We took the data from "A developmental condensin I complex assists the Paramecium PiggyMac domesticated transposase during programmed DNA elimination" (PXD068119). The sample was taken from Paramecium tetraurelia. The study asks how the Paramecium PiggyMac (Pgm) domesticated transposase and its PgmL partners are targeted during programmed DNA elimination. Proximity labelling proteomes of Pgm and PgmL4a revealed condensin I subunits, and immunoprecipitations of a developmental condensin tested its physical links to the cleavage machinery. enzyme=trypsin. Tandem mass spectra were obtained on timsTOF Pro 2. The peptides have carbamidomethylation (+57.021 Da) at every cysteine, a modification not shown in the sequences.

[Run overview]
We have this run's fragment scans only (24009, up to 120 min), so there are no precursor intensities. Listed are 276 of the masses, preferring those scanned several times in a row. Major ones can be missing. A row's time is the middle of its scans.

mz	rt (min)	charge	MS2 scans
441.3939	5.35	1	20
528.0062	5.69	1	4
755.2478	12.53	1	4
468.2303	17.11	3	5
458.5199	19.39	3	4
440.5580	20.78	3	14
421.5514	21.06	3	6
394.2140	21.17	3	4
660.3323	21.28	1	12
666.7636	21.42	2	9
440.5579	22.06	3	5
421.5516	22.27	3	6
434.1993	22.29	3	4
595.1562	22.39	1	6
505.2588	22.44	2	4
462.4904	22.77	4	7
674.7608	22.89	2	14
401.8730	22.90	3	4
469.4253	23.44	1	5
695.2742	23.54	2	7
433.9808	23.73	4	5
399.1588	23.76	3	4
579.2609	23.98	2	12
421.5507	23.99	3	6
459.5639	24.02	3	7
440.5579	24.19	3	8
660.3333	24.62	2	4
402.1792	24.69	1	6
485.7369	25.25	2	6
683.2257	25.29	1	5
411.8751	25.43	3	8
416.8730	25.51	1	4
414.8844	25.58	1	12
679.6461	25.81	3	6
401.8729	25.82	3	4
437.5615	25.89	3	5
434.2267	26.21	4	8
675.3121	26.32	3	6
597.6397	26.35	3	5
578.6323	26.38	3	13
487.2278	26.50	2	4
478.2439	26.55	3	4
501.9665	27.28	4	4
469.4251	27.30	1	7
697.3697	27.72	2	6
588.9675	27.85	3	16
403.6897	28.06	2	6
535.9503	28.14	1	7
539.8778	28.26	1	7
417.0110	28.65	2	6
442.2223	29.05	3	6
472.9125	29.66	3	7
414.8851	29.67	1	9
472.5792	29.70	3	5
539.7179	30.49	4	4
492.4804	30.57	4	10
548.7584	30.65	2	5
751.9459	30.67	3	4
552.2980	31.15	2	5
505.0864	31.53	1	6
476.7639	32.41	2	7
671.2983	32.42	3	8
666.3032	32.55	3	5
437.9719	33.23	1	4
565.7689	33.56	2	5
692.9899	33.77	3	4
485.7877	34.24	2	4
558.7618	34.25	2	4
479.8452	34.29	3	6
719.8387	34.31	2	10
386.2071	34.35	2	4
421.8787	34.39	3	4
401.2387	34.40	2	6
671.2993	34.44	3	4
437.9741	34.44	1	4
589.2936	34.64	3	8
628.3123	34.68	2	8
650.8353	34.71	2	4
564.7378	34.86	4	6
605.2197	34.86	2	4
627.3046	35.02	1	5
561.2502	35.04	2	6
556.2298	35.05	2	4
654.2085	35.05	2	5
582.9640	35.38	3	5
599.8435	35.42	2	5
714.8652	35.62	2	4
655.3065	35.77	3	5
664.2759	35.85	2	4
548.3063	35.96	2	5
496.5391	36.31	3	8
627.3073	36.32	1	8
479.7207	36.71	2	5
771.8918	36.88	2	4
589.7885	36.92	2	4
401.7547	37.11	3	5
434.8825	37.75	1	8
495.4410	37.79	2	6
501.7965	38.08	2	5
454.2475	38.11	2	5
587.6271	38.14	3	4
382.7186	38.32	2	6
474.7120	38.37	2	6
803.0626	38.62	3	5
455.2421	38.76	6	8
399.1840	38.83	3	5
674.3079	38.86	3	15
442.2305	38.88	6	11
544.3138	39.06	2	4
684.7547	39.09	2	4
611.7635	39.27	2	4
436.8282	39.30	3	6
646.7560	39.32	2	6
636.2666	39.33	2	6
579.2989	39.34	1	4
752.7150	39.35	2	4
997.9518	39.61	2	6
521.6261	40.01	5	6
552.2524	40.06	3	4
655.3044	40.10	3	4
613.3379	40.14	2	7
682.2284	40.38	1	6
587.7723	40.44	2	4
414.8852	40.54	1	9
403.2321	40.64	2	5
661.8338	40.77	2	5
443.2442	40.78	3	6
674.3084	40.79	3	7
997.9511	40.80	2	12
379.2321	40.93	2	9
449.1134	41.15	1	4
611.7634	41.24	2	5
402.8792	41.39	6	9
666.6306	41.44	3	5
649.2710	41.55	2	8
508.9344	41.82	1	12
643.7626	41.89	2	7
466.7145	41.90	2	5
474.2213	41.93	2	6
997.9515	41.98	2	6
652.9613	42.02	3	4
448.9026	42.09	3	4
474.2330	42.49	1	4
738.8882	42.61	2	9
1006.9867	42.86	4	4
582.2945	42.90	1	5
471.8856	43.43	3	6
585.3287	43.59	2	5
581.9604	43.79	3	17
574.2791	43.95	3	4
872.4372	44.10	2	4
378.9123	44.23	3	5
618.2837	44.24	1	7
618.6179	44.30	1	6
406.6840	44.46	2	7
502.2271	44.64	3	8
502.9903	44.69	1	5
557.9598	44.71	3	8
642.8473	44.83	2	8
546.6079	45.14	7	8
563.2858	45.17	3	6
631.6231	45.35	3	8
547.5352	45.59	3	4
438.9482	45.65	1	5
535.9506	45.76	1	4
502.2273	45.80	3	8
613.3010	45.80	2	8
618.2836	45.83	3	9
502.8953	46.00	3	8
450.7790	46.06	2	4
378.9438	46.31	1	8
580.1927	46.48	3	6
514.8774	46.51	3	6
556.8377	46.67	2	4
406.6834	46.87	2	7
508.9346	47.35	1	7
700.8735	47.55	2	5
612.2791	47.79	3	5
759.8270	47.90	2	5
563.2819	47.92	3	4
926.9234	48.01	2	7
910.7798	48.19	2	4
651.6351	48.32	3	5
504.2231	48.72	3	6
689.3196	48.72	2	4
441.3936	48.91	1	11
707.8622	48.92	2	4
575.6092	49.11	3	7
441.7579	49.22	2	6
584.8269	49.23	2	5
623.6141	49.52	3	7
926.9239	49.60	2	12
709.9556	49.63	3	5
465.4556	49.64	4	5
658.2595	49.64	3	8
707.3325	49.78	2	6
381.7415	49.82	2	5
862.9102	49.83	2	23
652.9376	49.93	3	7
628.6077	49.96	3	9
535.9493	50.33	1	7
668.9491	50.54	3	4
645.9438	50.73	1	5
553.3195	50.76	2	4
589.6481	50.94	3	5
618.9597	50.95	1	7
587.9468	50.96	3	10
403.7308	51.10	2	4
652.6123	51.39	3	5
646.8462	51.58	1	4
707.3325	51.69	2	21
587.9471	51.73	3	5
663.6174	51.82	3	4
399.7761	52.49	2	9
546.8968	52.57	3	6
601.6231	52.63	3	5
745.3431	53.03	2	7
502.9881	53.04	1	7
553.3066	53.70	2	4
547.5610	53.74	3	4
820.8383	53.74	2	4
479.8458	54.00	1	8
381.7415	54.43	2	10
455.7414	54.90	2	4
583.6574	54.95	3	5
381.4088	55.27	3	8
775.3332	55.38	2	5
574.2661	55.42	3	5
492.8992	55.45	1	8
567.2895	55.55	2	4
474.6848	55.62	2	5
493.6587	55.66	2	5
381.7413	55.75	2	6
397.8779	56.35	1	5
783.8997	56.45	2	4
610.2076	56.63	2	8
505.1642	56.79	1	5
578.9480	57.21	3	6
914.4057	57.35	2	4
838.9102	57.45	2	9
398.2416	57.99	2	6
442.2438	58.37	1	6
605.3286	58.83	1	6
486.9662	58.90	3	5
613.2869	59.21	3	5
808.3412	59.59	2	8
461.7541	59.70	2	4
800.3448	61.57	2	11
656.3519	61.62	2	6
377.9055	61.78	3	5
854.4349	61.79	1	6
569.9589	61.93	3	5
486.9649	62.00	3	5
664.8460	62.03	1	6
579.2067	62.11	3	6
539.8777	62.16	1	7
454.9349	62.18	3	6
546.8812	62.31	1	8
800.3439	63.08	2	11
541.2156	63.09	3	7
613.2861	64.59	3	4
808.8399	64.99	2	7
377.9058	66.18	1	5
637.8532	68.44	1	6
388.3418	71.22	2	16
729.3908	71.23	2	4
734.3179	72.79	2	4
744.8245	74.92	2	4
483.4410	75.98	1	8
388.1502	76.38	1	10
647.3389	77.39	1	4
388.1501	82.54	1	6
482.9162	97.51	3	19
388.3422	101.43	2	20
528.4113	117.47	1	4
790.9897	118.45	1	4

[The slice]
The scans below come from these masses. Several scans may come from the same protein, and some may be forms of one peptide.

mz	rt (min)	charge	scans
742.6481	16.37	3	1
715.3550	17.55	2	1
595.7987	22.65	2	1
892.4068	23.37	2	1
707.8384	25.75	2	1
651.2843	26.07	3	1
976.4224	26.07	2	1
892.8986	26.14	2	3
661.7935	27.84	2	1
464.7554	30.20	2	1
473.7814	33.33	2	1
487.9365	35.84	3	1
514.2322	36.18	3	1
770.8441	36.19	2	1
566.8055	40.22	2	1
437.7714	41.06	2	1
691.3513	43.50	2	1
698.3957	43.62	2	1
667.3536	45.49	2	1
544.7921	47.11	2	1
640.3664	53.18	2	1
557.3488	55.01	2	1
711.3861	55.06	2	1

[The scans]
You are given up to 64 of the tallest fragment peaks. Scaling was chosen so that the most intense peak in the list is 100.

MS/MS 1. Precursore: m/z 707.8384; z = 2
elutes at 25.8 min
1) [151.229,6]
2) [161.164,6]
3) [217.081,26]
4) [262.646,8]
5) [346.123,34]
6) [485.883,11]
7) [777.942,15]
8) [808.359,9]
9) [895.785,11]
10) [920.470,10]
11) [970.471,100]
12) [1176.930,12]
ID: SEEVPATNDEPVK
ID confidence: good, 90%
Alternative assignments: none
From: Protein disulfide-isomerase (GSPATT00038399001, A0CHN0)
What each peak is:
970.471  y9
217.081  b2
346.123  b3

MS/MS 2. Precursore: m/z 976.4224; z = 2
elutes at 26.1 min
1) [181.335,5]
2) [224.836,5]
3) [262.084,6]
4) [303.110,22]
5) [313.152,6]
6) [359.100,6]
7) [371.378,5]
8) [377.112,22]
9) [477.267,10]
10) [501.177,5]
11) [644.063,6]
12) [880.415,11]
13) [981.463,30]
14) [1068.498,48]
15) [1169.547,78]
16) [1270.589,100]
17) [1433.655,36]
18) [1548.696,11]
ID: AACTDYTTSTACATSTAAK
ID confidence: firm, 99%
Alternative assignments: none
From: 51A surface protein (Q94710)
What each peak is:
477.267  y5
880.415  y9
981.463  y10
1068.498  y11
1169.547  y12
1270.589  y13
1433.655  y14
1548.696  y15
303.110  b3
501.177  b5-H2O
262.084  int. CT
359.100  int. CTD-H2O
377.112  int. CTD

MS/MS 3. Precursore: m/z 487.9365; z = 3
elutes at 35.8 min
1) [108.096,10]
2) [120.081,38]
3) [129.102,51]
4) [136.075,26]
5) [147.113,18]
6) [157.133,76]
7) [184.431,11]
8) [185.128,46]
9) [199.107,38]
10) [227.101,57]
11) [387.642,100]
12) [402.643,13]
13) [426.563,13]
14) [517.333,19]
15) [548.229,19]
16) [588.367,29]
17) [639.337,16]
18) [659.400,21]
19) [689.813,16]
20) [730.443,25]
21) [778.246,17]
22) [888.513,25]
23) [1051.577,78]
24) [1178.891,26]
ID: LAPEYSAAAAELKK
ID confidence: firm, 99%
Alternative assignments: none
From: Protein disulfide-isomerase (GSPATT00038399001, A0CHN0)
What each peak is:
147.113  y1
517.333  y4
588.367  y5
659.400  y6
730.443  y7
888.513  y9
1051.577  y10
639.337  y12 2+
426.563  y12 3+
185.128  b2
129.102  y1-H2O
157.133  a2
199.107  int. PE-CO
227.101  int. PE
548.229  int. PEYSA
136.075  Y immonium

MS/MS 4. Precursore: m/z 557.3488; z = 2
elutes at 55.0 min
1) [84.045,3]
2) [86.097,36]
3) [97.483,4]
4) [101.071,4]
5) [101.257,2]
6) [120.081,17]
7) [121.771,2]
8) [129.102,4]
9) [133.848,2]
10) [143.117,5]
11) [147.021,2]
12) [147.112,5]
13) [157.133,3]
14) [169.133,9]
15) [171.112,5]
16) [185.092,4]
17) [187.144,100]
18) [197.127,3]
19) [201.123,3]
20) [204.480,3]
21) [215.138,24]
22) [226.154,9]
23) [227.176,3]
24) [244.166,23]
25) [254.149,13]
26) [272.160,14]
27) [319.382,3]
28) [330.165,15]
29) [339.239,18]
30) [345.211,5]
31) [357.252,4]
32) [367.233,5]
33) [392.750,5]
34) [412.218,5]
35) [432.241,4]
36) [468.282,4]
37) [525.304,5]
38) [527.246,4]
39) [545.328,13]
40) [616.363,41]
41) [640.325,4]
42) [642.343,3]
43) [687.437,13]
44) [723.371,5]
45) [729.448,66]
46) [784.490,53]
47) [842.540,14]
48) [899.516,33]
ID: LGTILAISTPK
ID confidence: firm, 99%
Alternative assignments: none
From: Dihydrolipoamide acetyltransferase component of pyruvate dehydrogenase complex (GSPATT00001431001, A0CWR1)
What each peak is:
147.112  y1
244.166  y2
345.211  y3
432.241  y4
545.328  y5
616.363  y6
729.448  y7
842.540  y8
171.112  b2
272.160  b3
129.102  y1-H2O
226.154  y2-H2O
254.149  b3-H2O
367.233  b4-H2O
143.117  a2
86.097  L/I immonium

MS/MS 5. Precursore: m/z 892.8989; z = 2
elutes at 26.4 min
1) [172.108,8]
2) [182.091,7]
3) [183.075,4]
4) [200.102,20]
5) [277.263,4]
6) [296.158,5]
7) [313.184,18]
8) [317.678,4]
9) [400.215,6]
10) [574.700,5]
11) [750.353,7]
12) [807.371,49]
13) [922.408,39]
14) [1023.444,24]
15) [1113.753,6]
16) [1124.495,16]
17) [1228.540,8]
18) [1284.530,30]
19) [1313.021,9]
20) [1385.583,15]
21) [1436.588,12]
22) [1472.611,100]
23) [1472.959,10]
ID: QAISTCTTN(+0.98)GTNCVTR
ID confidence: firm, 99%
Alternative assignments: none
From: 51A surface protein (Q94710)
What each peak is:
750.353  y6
807.371  y7
922.408  y8
1023.444  y9
1124.495  y10
1284.530  y11
1385.583  y12
1472.611  y13
200.102  b2
313.184  b3
400.215  b4
182.091  b2-H2O
183.075  b2-NH3
296.158  b3-NH3
172.108  a2

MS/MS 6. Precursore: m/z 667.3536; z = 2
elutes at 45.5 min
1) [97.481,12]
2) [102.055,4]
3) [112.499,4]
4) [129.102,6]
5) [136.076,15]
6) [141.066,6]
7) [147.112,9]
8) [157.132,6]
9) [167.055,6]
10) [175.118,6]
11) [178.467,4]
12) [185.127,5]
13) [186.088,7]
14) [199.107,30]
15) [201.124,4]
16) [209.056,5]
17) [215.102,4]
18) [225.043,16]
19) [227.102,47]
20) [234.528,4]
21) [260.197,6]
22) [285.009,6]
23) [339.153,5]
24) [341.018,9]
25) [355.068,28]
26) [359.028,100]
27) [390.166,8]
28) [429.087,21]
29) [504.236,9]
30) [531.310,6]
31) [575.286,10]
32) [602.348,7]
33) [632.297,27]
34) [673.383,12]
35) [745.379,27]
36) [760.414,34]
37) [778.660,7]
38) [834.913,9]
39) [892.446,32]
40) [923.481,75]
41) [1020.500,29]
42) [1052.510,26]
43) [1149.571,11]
Relative to scan 3, this peptide measures about 128.10 Da lighter. The peaks in common include scan 3's b2 and y1. Shifted by that mass, divided by the ion's charge: that scan's y6 to 531.310 (y5 here), y7 to 602.348 (y6 here), y9 to 760.414 (y8 here), y10 to 923.481 (y9 here), y12 2+ to 575.286 (y11 2+ here).
ID: LAPEYSAAAAELK
ID confidence: firm, 99%
Alternative assignments: none
From: Protein disulfide-isomerase (GSPATT00038399001, A0CHN0)
What each peak is:
147.112  y1
260.197  y2
531.310  y5
602.348  y6
673.383  y7
760.414  y8
923.481  y9
1052.510  y10
1149.571  y11
575.286  y11 2+
185.127  b2
129.102  y1-H2O
157.132  a2
390.166  int. PEY
102.055  E immonium
136.076  Y immonium

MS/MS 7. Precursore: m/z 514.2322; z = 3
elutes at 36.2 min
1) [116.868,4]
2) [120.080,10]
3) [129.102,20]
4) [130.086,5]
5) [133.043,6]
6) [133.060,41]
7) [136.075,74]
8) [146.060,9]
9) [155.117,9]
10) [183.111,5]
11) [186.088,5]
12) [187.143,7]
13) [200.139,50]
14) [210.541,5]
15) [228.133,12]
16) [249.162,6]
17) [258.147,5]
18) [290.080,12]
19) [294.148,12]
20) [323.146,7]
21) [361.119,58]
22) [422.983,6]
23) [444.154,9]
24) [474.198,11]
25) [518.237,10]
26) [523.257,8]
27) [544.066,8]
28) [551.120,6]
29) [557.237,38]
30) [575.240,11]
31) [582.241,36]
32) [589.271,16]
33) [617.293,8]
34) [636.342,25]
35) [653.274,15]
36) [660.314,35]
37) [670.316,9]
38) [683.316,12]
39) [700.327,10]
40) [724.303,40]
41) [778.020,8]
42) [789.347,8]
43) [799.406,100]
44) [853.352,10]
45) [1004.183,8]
ID: CEAITIEAACQM(+15.99)K
ID confidence: firm, 99%
Alternative assignments: none
From: 51A surface protein (Q94710)
What each peak is:
294.148  y2
582.241  y4
653.274  y5
724.303  y6
853.352  y7
290.080  b2
361.119  b3
474.198  b4
575.240  b5
129.102  y1-H2O
130.086  y1-NH3
518.237  y4-CH4SO
589.271  y5-CH4SO
660.314  y6-CH4SO
617.293  y11-H2O 2+
557.237  b5-H2O
670.316  b6-H2O
133.043  a1

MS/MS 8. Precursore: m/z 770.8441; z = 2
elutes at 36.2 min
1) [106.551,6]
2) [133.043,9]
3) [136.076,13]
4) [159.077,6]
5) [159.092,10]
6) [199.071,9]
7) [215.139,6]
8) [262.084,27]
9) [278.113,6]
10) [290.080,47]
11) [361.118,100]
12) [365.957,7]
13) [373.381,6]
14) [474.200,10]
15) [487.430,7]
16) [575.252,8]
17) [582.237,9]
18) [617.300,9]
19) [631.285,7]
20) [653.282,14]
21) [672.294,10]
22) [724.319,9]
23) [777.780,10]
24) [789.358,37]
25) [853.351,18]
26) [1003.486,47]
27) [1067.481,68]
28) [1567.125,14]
The same neutral mass as scan 7, in a different charge state and at about the same time. The peaks in common include scan 7's b2, b3, b4, b5, y4, y5, y6 and y7.
ID: CEAITIEAACQM(+15.99)K
ID confidence: firm, 99%
Alternative assignments: none
From: 51A surface protein (Q94710)
What each peak is:
582.237  y4
653.282  y5
724.319  y6
853.351  y7
1067.481  y9
290.080  b2
361.118  b3
474.200  b4
575.252  b5
789.358  y7-CH4SO
1003.486  y9-CH4SO
617.300  y11-H2O 2+
133.043  a1
262.084  a2
215.139  int. IT

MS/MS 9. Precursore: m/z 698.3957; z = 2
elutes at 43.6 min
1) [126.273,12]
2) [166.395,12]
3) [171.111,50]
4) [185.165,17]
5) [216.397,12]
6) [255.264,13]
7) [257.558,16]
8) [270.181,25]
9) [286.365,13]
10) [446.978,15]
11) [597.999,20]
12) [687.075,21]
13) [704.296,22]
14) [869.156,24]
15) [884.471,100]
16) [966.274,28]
ID: AVVLEGPGQEAVVK
ID confidence: tentative, 60%
Alternative assignments: something unlisted [tentative, 40%]
From: Enoyl reductase (ER) domain-containing protein (GSPATT00030606001, A0BN51), if the peptide is right
What each peak is:
884.471  y9
171.111  b2
270.181  b3

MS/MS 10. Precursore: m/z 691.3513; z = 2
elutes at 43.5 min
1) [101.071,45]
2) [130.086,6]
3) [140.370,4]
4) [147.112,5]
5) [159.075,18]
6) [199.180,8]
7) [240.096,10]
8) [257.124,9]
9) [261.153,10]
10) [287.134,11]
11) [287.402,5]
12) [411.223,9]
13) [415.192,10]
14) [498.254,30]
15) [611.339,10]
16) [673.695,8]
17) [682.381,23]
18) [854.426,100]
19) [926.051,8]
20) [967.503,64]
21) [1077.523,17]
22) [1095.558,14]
ID: SAQQLGDALSTYK
ID confidence: firm, 99%
Alternative assignments: none
From: Uncharacterized protein (GSPATT00022104001, A0E0W9)
What each peak is:
147.112  y1
411.223  y3
498.254  y4
611.339  y5
682.381  y6
854.426  y8
967.503  y9
1095.558  y10
159.075  b2
287.134  b3
415.192  b4
130.086  y1-NH3
257.124  int. QQ
101.071  Q immonium

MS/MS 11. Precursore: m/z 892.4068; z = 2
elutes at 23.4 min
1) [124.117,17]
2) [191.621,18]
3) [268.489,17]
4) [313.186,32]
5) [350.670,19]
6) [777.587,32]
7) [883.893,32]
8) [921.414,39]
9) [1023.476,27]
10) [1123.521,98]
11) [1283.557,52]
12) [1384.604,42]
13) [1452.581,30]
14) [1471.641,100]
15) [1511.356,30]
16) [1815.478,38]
Against scan 5, this peptide measures about 0.98 Da lighter. Shared peaks include scan 5's b3. Shifted by that mass: that scan's y8 to 921.414, y10 to 1123.521, y11 to 1283.557, y12 to 1384.604, y13 to 1471.641.
ID: QAISTCTTNGTNCVTR
ID confidence: good, 90%
Alternative assignments: none
From: 51A surface protein (Q94710)
What each peak is:
921.414  y8
1123.521  y10
1283.557  y11
1384.604  y12
1471.641  y13
313.186  b3
883.893  precursor-NH3 2+

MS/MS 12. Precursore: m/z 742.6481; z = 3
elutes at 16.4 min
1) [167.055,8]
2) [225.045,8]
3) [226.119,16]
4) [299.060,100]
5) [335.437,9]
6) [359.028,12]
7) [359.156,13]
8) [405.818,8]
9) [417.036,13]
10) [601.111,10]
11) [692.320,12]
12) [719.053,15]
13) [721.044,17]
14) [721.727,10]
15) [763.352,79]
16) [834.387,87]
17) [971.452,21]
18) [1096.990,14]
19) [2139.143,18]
ID: DKDCQDFSGTTHAACQTQR
ID confidence: good, 90%
Alternative assignments: none
From: 51A surface protein (Q94710)
What each peak is:
692.320  y5
763.352  y6
834.387  y7
971.452  y8
359.156  b3
226.119  b2-H2O

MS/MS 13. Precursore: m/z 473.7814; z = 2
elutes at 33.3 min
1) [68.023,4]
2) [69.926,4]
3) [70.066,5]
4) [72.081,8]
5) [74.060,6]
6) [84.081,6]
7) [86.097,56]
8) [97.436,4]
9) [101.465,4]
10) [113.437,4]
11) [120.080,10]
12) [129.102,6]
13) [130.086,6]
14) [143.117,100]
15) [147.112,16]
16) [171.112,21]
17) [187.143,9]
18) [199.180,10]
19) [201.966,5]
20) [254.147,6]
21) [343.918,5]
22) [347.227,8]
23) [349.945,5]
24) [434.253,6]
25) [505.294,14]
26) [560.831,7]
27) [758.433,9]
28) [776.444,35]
ID: GLGTIASTVK
ID confidence: good, 90%
Alternative assignments: none
From: Dihydrolipoamide acetyltransferase component of pyruvate dehydrogenase complex (GSPATT00001431001, A0CWR1)
What each peak is:
147.112  y1
347.227  y3
434.253  y4
505.294  y5
776.444  y8
171.112  b2
129.102  y1-H2O
130.086  y1-NH3
758.433  y8-H2O
143.117  a2
72.081  V immonium
74.060  T immonium
84.081  K-NH3 immonium
86.097  L/I immonium

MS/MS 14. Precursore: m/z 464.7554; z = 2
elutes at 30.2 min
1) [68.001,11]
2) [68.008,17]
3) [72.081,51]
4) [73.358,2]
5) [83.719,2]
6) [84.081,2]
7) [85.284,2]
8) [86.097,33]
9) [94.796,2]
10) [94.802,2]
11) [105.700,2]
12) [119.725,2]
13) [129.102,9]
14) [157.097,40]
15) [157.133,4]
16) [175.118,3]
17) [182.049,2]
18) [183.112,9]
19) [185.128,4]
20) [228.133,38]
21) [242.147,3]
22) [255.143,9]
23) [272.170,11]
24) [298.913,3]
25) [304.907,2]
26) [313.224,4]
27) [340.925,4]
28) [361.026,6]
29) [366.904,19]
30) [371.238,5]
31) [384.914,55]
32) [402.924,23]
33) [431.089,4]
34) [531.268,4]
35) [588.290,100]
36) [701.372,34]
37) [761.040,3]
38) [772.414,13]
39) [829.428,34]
ID: VGALGCVPR
ID confidence: firm, 99%
Alternative assignments: none
From: 51A surface protein (Q94710)
What each peak is:
175.118  y1
272.170  y2
371.238  y3
531.268  y4
588.290  y5
701.372  y6
772.414  y7
829.428  y8
157.097  b2
228.133  b3
255.143  y2-NH3
129.102  a2
157.133  int. AL-CO
185.128  int. AL
242.147  int. GAL
72.081  V immonium
86.097  L/I immonium

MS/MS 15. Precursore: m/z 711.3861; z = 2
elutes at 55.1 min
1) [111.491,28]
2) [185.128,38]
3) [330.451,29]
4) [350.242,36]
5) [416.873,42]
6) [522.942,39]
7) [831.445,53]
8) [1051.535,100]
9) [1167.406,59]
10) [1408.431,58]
ID: LASVGYNSIDALAK
ID confidence: tentative, 60%
Alternative assignments: something unlisted [tentative, 40%]
From: Uncharacterized protein (GSPATT00001339001, A0CWG9), if the peptide is right
What each peak is:
831.445  y8
1051.535  y10
185.128  b2

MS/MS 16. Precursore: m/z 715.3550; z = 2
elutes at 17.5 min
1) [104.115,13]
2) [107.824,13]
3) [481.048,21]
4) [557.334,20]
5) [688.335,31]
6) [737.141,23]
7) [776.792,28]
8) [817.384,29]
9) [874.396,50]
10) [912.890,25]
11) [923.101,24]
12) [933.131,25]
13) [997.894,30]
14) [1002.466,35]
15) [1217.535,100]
ID: LVGSAQGEGDNVQR
ID confidence: good, 90%
Alternative assignments: none
From: Uncharacterized protein (GSPATT00022104001, A0E0W9)
What each peak is:
688.335  y6
817.384  y7
874.396  y8
1002.466  y9
1217.535  y12

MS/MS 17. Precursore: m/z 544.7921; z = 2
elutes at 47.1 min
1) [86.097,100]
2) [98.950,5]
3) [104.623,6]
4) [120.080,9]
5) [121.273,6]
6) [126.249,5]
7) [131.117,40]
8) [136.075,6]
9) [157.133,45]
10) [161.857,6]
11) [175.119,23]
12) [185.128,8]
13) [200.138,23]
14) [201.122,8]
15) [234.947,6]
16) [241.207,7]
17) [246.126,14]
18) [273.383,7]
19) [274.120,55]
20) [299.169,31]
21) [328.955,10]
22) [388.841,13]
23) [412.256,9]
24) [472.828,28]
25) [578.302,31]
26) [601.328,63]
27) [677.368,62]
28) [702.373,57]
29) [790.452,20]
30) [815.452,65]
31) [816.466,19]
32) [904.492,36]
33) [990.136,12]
ID: LCITPLTDR
ID confidence: good, 85%
Alternative assignments: something unlisted [speculative, 15%]
From: Uncharacterized protein (GSPATT00001339001, A0CWG9)
What each peak is:
175.119  y1
601.328  y5
702.373  y6
815.452  y7
274.120  b2
246.126  a2
86.097  L/I immonium

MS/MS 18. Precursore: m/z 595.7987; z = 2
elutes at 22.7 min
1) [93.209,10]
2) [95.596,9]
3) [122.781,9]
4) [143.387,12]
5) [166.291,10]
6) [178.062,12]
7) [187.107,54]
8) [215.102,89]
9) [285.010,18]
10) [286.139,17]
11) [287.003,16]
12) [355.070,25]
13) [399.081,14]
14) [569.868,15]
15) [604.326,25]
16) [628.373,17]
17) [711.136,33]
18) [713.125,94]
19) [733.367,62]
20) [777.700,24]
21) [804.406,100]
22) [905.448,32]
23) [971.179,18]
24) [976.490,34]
ID: VDATAEASVAEK
ID confidence: good, 90%
Alternative assignments: none
From: Protein disulfide-isomerase (GSPATT00038399001, A0CHN0)
What each peak is:
604.326  y6
733.367  y7
804.406  y8
905.448  y9
976.490  y10
215.102  b2
286.139  b3
187.107  a2

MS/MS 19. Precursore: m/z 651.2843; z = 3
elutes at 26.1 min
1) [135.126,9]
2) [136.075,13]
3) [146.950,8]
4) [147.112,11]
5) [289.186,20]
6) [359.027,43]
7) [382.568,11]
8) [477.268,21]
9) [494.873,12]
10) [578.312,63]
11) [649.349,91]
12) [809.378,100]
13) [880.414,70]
ID: AACTDYTTSTACATSTAAK
ID confidence: good, 90%
Alternative assignments: none
From: 51A surface protein (Q94710)
What each peak is:
147.112  y1
289.186  y3
477.268  y5
578.312  y6
649.349  y7
809.378  y8
880.414  y9
136.075  Y immonium

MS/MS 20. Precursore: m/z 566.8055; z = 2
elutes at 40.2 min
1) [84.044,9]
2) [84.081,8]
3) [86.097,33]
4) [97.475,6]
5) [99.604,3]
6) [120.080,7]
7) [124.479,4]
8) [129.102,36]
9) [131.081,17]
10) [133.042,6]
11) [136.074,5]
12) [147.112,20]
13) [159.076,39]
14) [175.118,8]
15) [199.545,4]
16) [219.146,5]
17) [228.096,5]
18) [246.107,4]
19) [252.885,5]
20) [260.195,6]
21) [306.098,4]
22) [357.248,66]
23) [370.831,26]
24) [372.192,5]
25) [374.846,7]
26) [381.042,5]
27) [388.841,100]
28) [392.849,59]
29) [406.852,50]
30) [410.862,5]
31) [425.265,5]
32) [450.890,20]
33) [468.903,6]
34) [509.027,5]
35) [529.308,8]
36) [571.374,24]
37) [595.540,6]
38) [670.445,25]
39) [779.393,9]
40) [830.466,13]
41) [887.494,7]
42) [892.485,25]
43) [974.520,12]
ID: TGSGCVTLPLK
ID confidence: firm, 99%
Alternative assignments: none
From: 51A surface protein (Q94710)
What each peak is:
147.112  y1
260.195  y2
357.248  y3
571.374  y5
670.445  y6
830.466  y7
887.494  y8
974.520  y9
159.076  b2
246.107  b3
129.102  y1-H2O
228.096  b3-H2O
131.081  a2
84.081  K-NH3 immonium
86.097  L/I immonium
133.042  C(cam) immonium

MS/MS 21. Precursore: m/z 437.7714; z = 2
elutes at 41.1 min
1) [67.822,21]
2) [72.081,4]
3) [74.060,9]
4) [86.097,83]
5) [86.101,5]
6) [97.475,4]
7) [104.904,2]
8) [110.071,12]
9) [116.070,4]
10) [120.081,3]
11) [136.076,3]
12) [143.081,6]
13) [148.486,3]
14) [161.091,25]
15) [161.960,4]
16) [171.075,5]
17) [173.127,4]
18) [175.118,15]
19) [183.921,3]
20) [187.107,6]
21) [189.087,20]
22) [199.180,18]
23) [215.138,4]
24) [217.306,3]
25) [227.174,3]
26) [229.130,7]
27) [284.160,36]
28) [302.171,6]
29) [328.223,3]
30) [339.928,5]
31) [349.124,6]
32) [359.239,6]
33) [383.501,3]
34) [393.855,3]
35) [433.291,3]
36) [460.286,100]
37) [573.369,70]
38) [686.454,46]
ID: TSLITIAR
ID confidence: firm, 99%
Alternative assignments: none
From: Ammonium transporter AmtB-like domain-containing protein (GSPATT00023933001, A0E7D8)
What each peak is:
175.118  y1
359.239  y3
460.286  y4
573.369  y5
686.454  y6
189.087  b2
302.171  b3
229.130  y2-NH3
171.075  b2-H2O
284.160  b3-H2O
74.060  a1
161.091  a2
199.180  int. LI-CO
215.138  int. IT
227.174  int. LI
328.223  int. LIT
86.097  L/I immonium

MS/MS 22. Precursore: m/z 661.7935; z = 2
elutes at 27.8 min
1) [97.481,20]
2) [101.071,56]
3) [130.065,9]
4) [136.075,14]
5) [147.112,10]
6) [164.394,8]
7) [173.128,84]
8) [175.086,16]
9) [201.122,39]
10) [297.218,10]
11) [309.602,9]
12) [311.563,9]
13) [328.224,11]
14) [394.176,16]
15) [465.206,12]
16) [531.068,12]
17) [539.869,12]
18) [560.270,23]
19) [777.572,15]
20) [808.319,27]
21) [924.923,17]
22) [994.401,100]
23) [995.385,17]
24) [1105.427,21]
ID: SLQWNNDASCK
ID confidence: firm, 99%
Alternative assignments: none
From: 51A surface protein (Q94710)
What each peak is:
147.112  y1
394.176  y3
465.206  y4
808.319  y7
994.401  y8
201.122  b2
1105.427  y9-NH3
173.128  a2
101.071  Q immonium

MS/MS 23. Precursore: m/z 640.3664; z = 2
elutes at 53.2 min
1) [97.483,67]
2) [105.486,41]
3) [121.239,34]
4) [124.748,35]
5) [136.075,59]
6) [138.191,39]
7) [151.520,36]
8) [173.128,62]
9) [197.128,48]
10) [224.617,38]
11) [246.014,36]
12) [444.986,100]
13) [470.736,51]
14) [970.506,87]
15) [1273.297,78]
ID: VPLPEVEANLAK
ID confidence: tentative, 60%
Alternative assignments: something unlisted [tentative, 40%]
From: Rhodanese domain-containing protein (GSPATT00012502001, A0D1R1), if the peptide is right
What each peak is:
970.506  y9
197.128  b2

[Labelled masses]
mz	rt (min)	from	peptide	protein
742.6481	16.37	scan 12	DKDCQDFSGTTHAACQTQR	51A surface protein (Q94710)
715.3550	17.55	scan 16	LVGSAQGEGDNVQR	Uncharacterized protein (A0E0W9)
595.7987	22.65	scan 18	VDATAEASVAEK	Protein disulfide-isomerase (A0CHN0)
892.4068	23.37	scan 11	QAISTCTTNGTNCVTR	51A surface protein (Q94710)
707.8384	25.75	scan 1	SEEVPATNDEPVK	Protein disulfide-isomerase (A0CHN0)
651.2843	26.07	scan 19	AACTDYTTSTACATSTAAK	51A surface protein (Q94710)
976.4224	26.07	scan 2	AACTDYTTSTACATSTAAK	51A surface protein (Q94710)
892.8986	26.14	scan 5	QAISTCTTN(+0.98)GTNCVTR	51A surface protein (Q94710)
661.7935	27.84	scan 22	SLQWNNDASCK	51A surface protein (Q94710)
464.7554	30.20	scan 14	VGALGCVPR	51A surface protein (Q94710)
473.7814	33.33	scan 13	GLGTIASTVK	Dihydrolipoamide acetyltransferase component of pyruvate dehydrogenase complex (A0CWR1)
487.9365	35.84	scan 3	LAPEYSAAAAELKK	Protein disulfide-isomerase (A0CHN0)
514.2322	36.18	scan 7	CEAITIEAACQM(+15.99)K	51A surface protein (Q94710)
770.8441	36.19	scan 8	CEAITIEAACQM(+15.99)K	51A surface protein (Q94710)
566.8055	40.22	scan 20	TGSGCVTLPLK	51A surface protein (Q94710)
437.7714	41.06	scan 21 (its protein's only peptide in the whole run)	TSLITIAR	Ammonium transporter AmtB-like domain-containing protein (A0E7D8) (rests on one peptide)
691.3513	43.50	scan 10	SAQQLGDALSTYK	Uncharacterized protein (A0E0W9)
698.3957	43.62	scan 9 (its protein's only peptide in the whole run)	AVVLEGPGQEAVVK (uncertain)	Enoyl reductase (ER) domain-containing protein (A0BN51), if the peptide is right (rests on one peptide)
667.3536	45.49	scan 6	LAPEYSAAAAELK	Protein disulfide-isomerase (A0CHN0)
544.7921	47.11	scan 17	LCITPLTDR	Uncharacterized protein (A0CWG9)
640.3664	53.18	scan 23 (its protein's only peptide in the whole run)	VPLPEVEANLAK (uncertain)	Rhodanese domain-containing protein (A0D1R1), if the peptide is right (rests on one peptide)
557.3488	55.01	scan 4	LGTILAISTPK	Dihydrolipoamide acetyltransferase component of pyruvate dehydrogenase complex (A0CWR1)
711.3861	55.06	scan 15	LASVGYNSIDALAK (uncertain)	Uncharacterized protein (A0CWG9), if the peptide is right

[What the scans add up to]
- Scans 1, 3, 6 and 18: 4 peptides of Protein disulfide-isomerase (GSPATT00038399001, A0CHN0). These scans cover residues 57-70, 82-93 and 354-366 of its 483 residues.
- Scans 2, 5, 7, 8, 11, 12, 14, 19, 20 and 22: 7 peptides of 51A surface protein (Q94710). These scans cover residues 554-577, 858-866, 1192-1210, 2090-2105, 2213-2231 and 2289-2299 of its 2717 residues.
- Scans 4 and 13: 2 peptides of Dihydrolipoamide acetyltransferase component of pyruvate dehydrogenase complex (GSPATT00001431001, A0CWR1). These scans cover residues 242-252 and 515-524 of its 628 residues.
- Scans 10 and 16: 2 peptides of Uncharacterized protein (GSPATT00022104001, A0E0W9). These scans cover residues 121-134 and 410-422 of its 578 residues.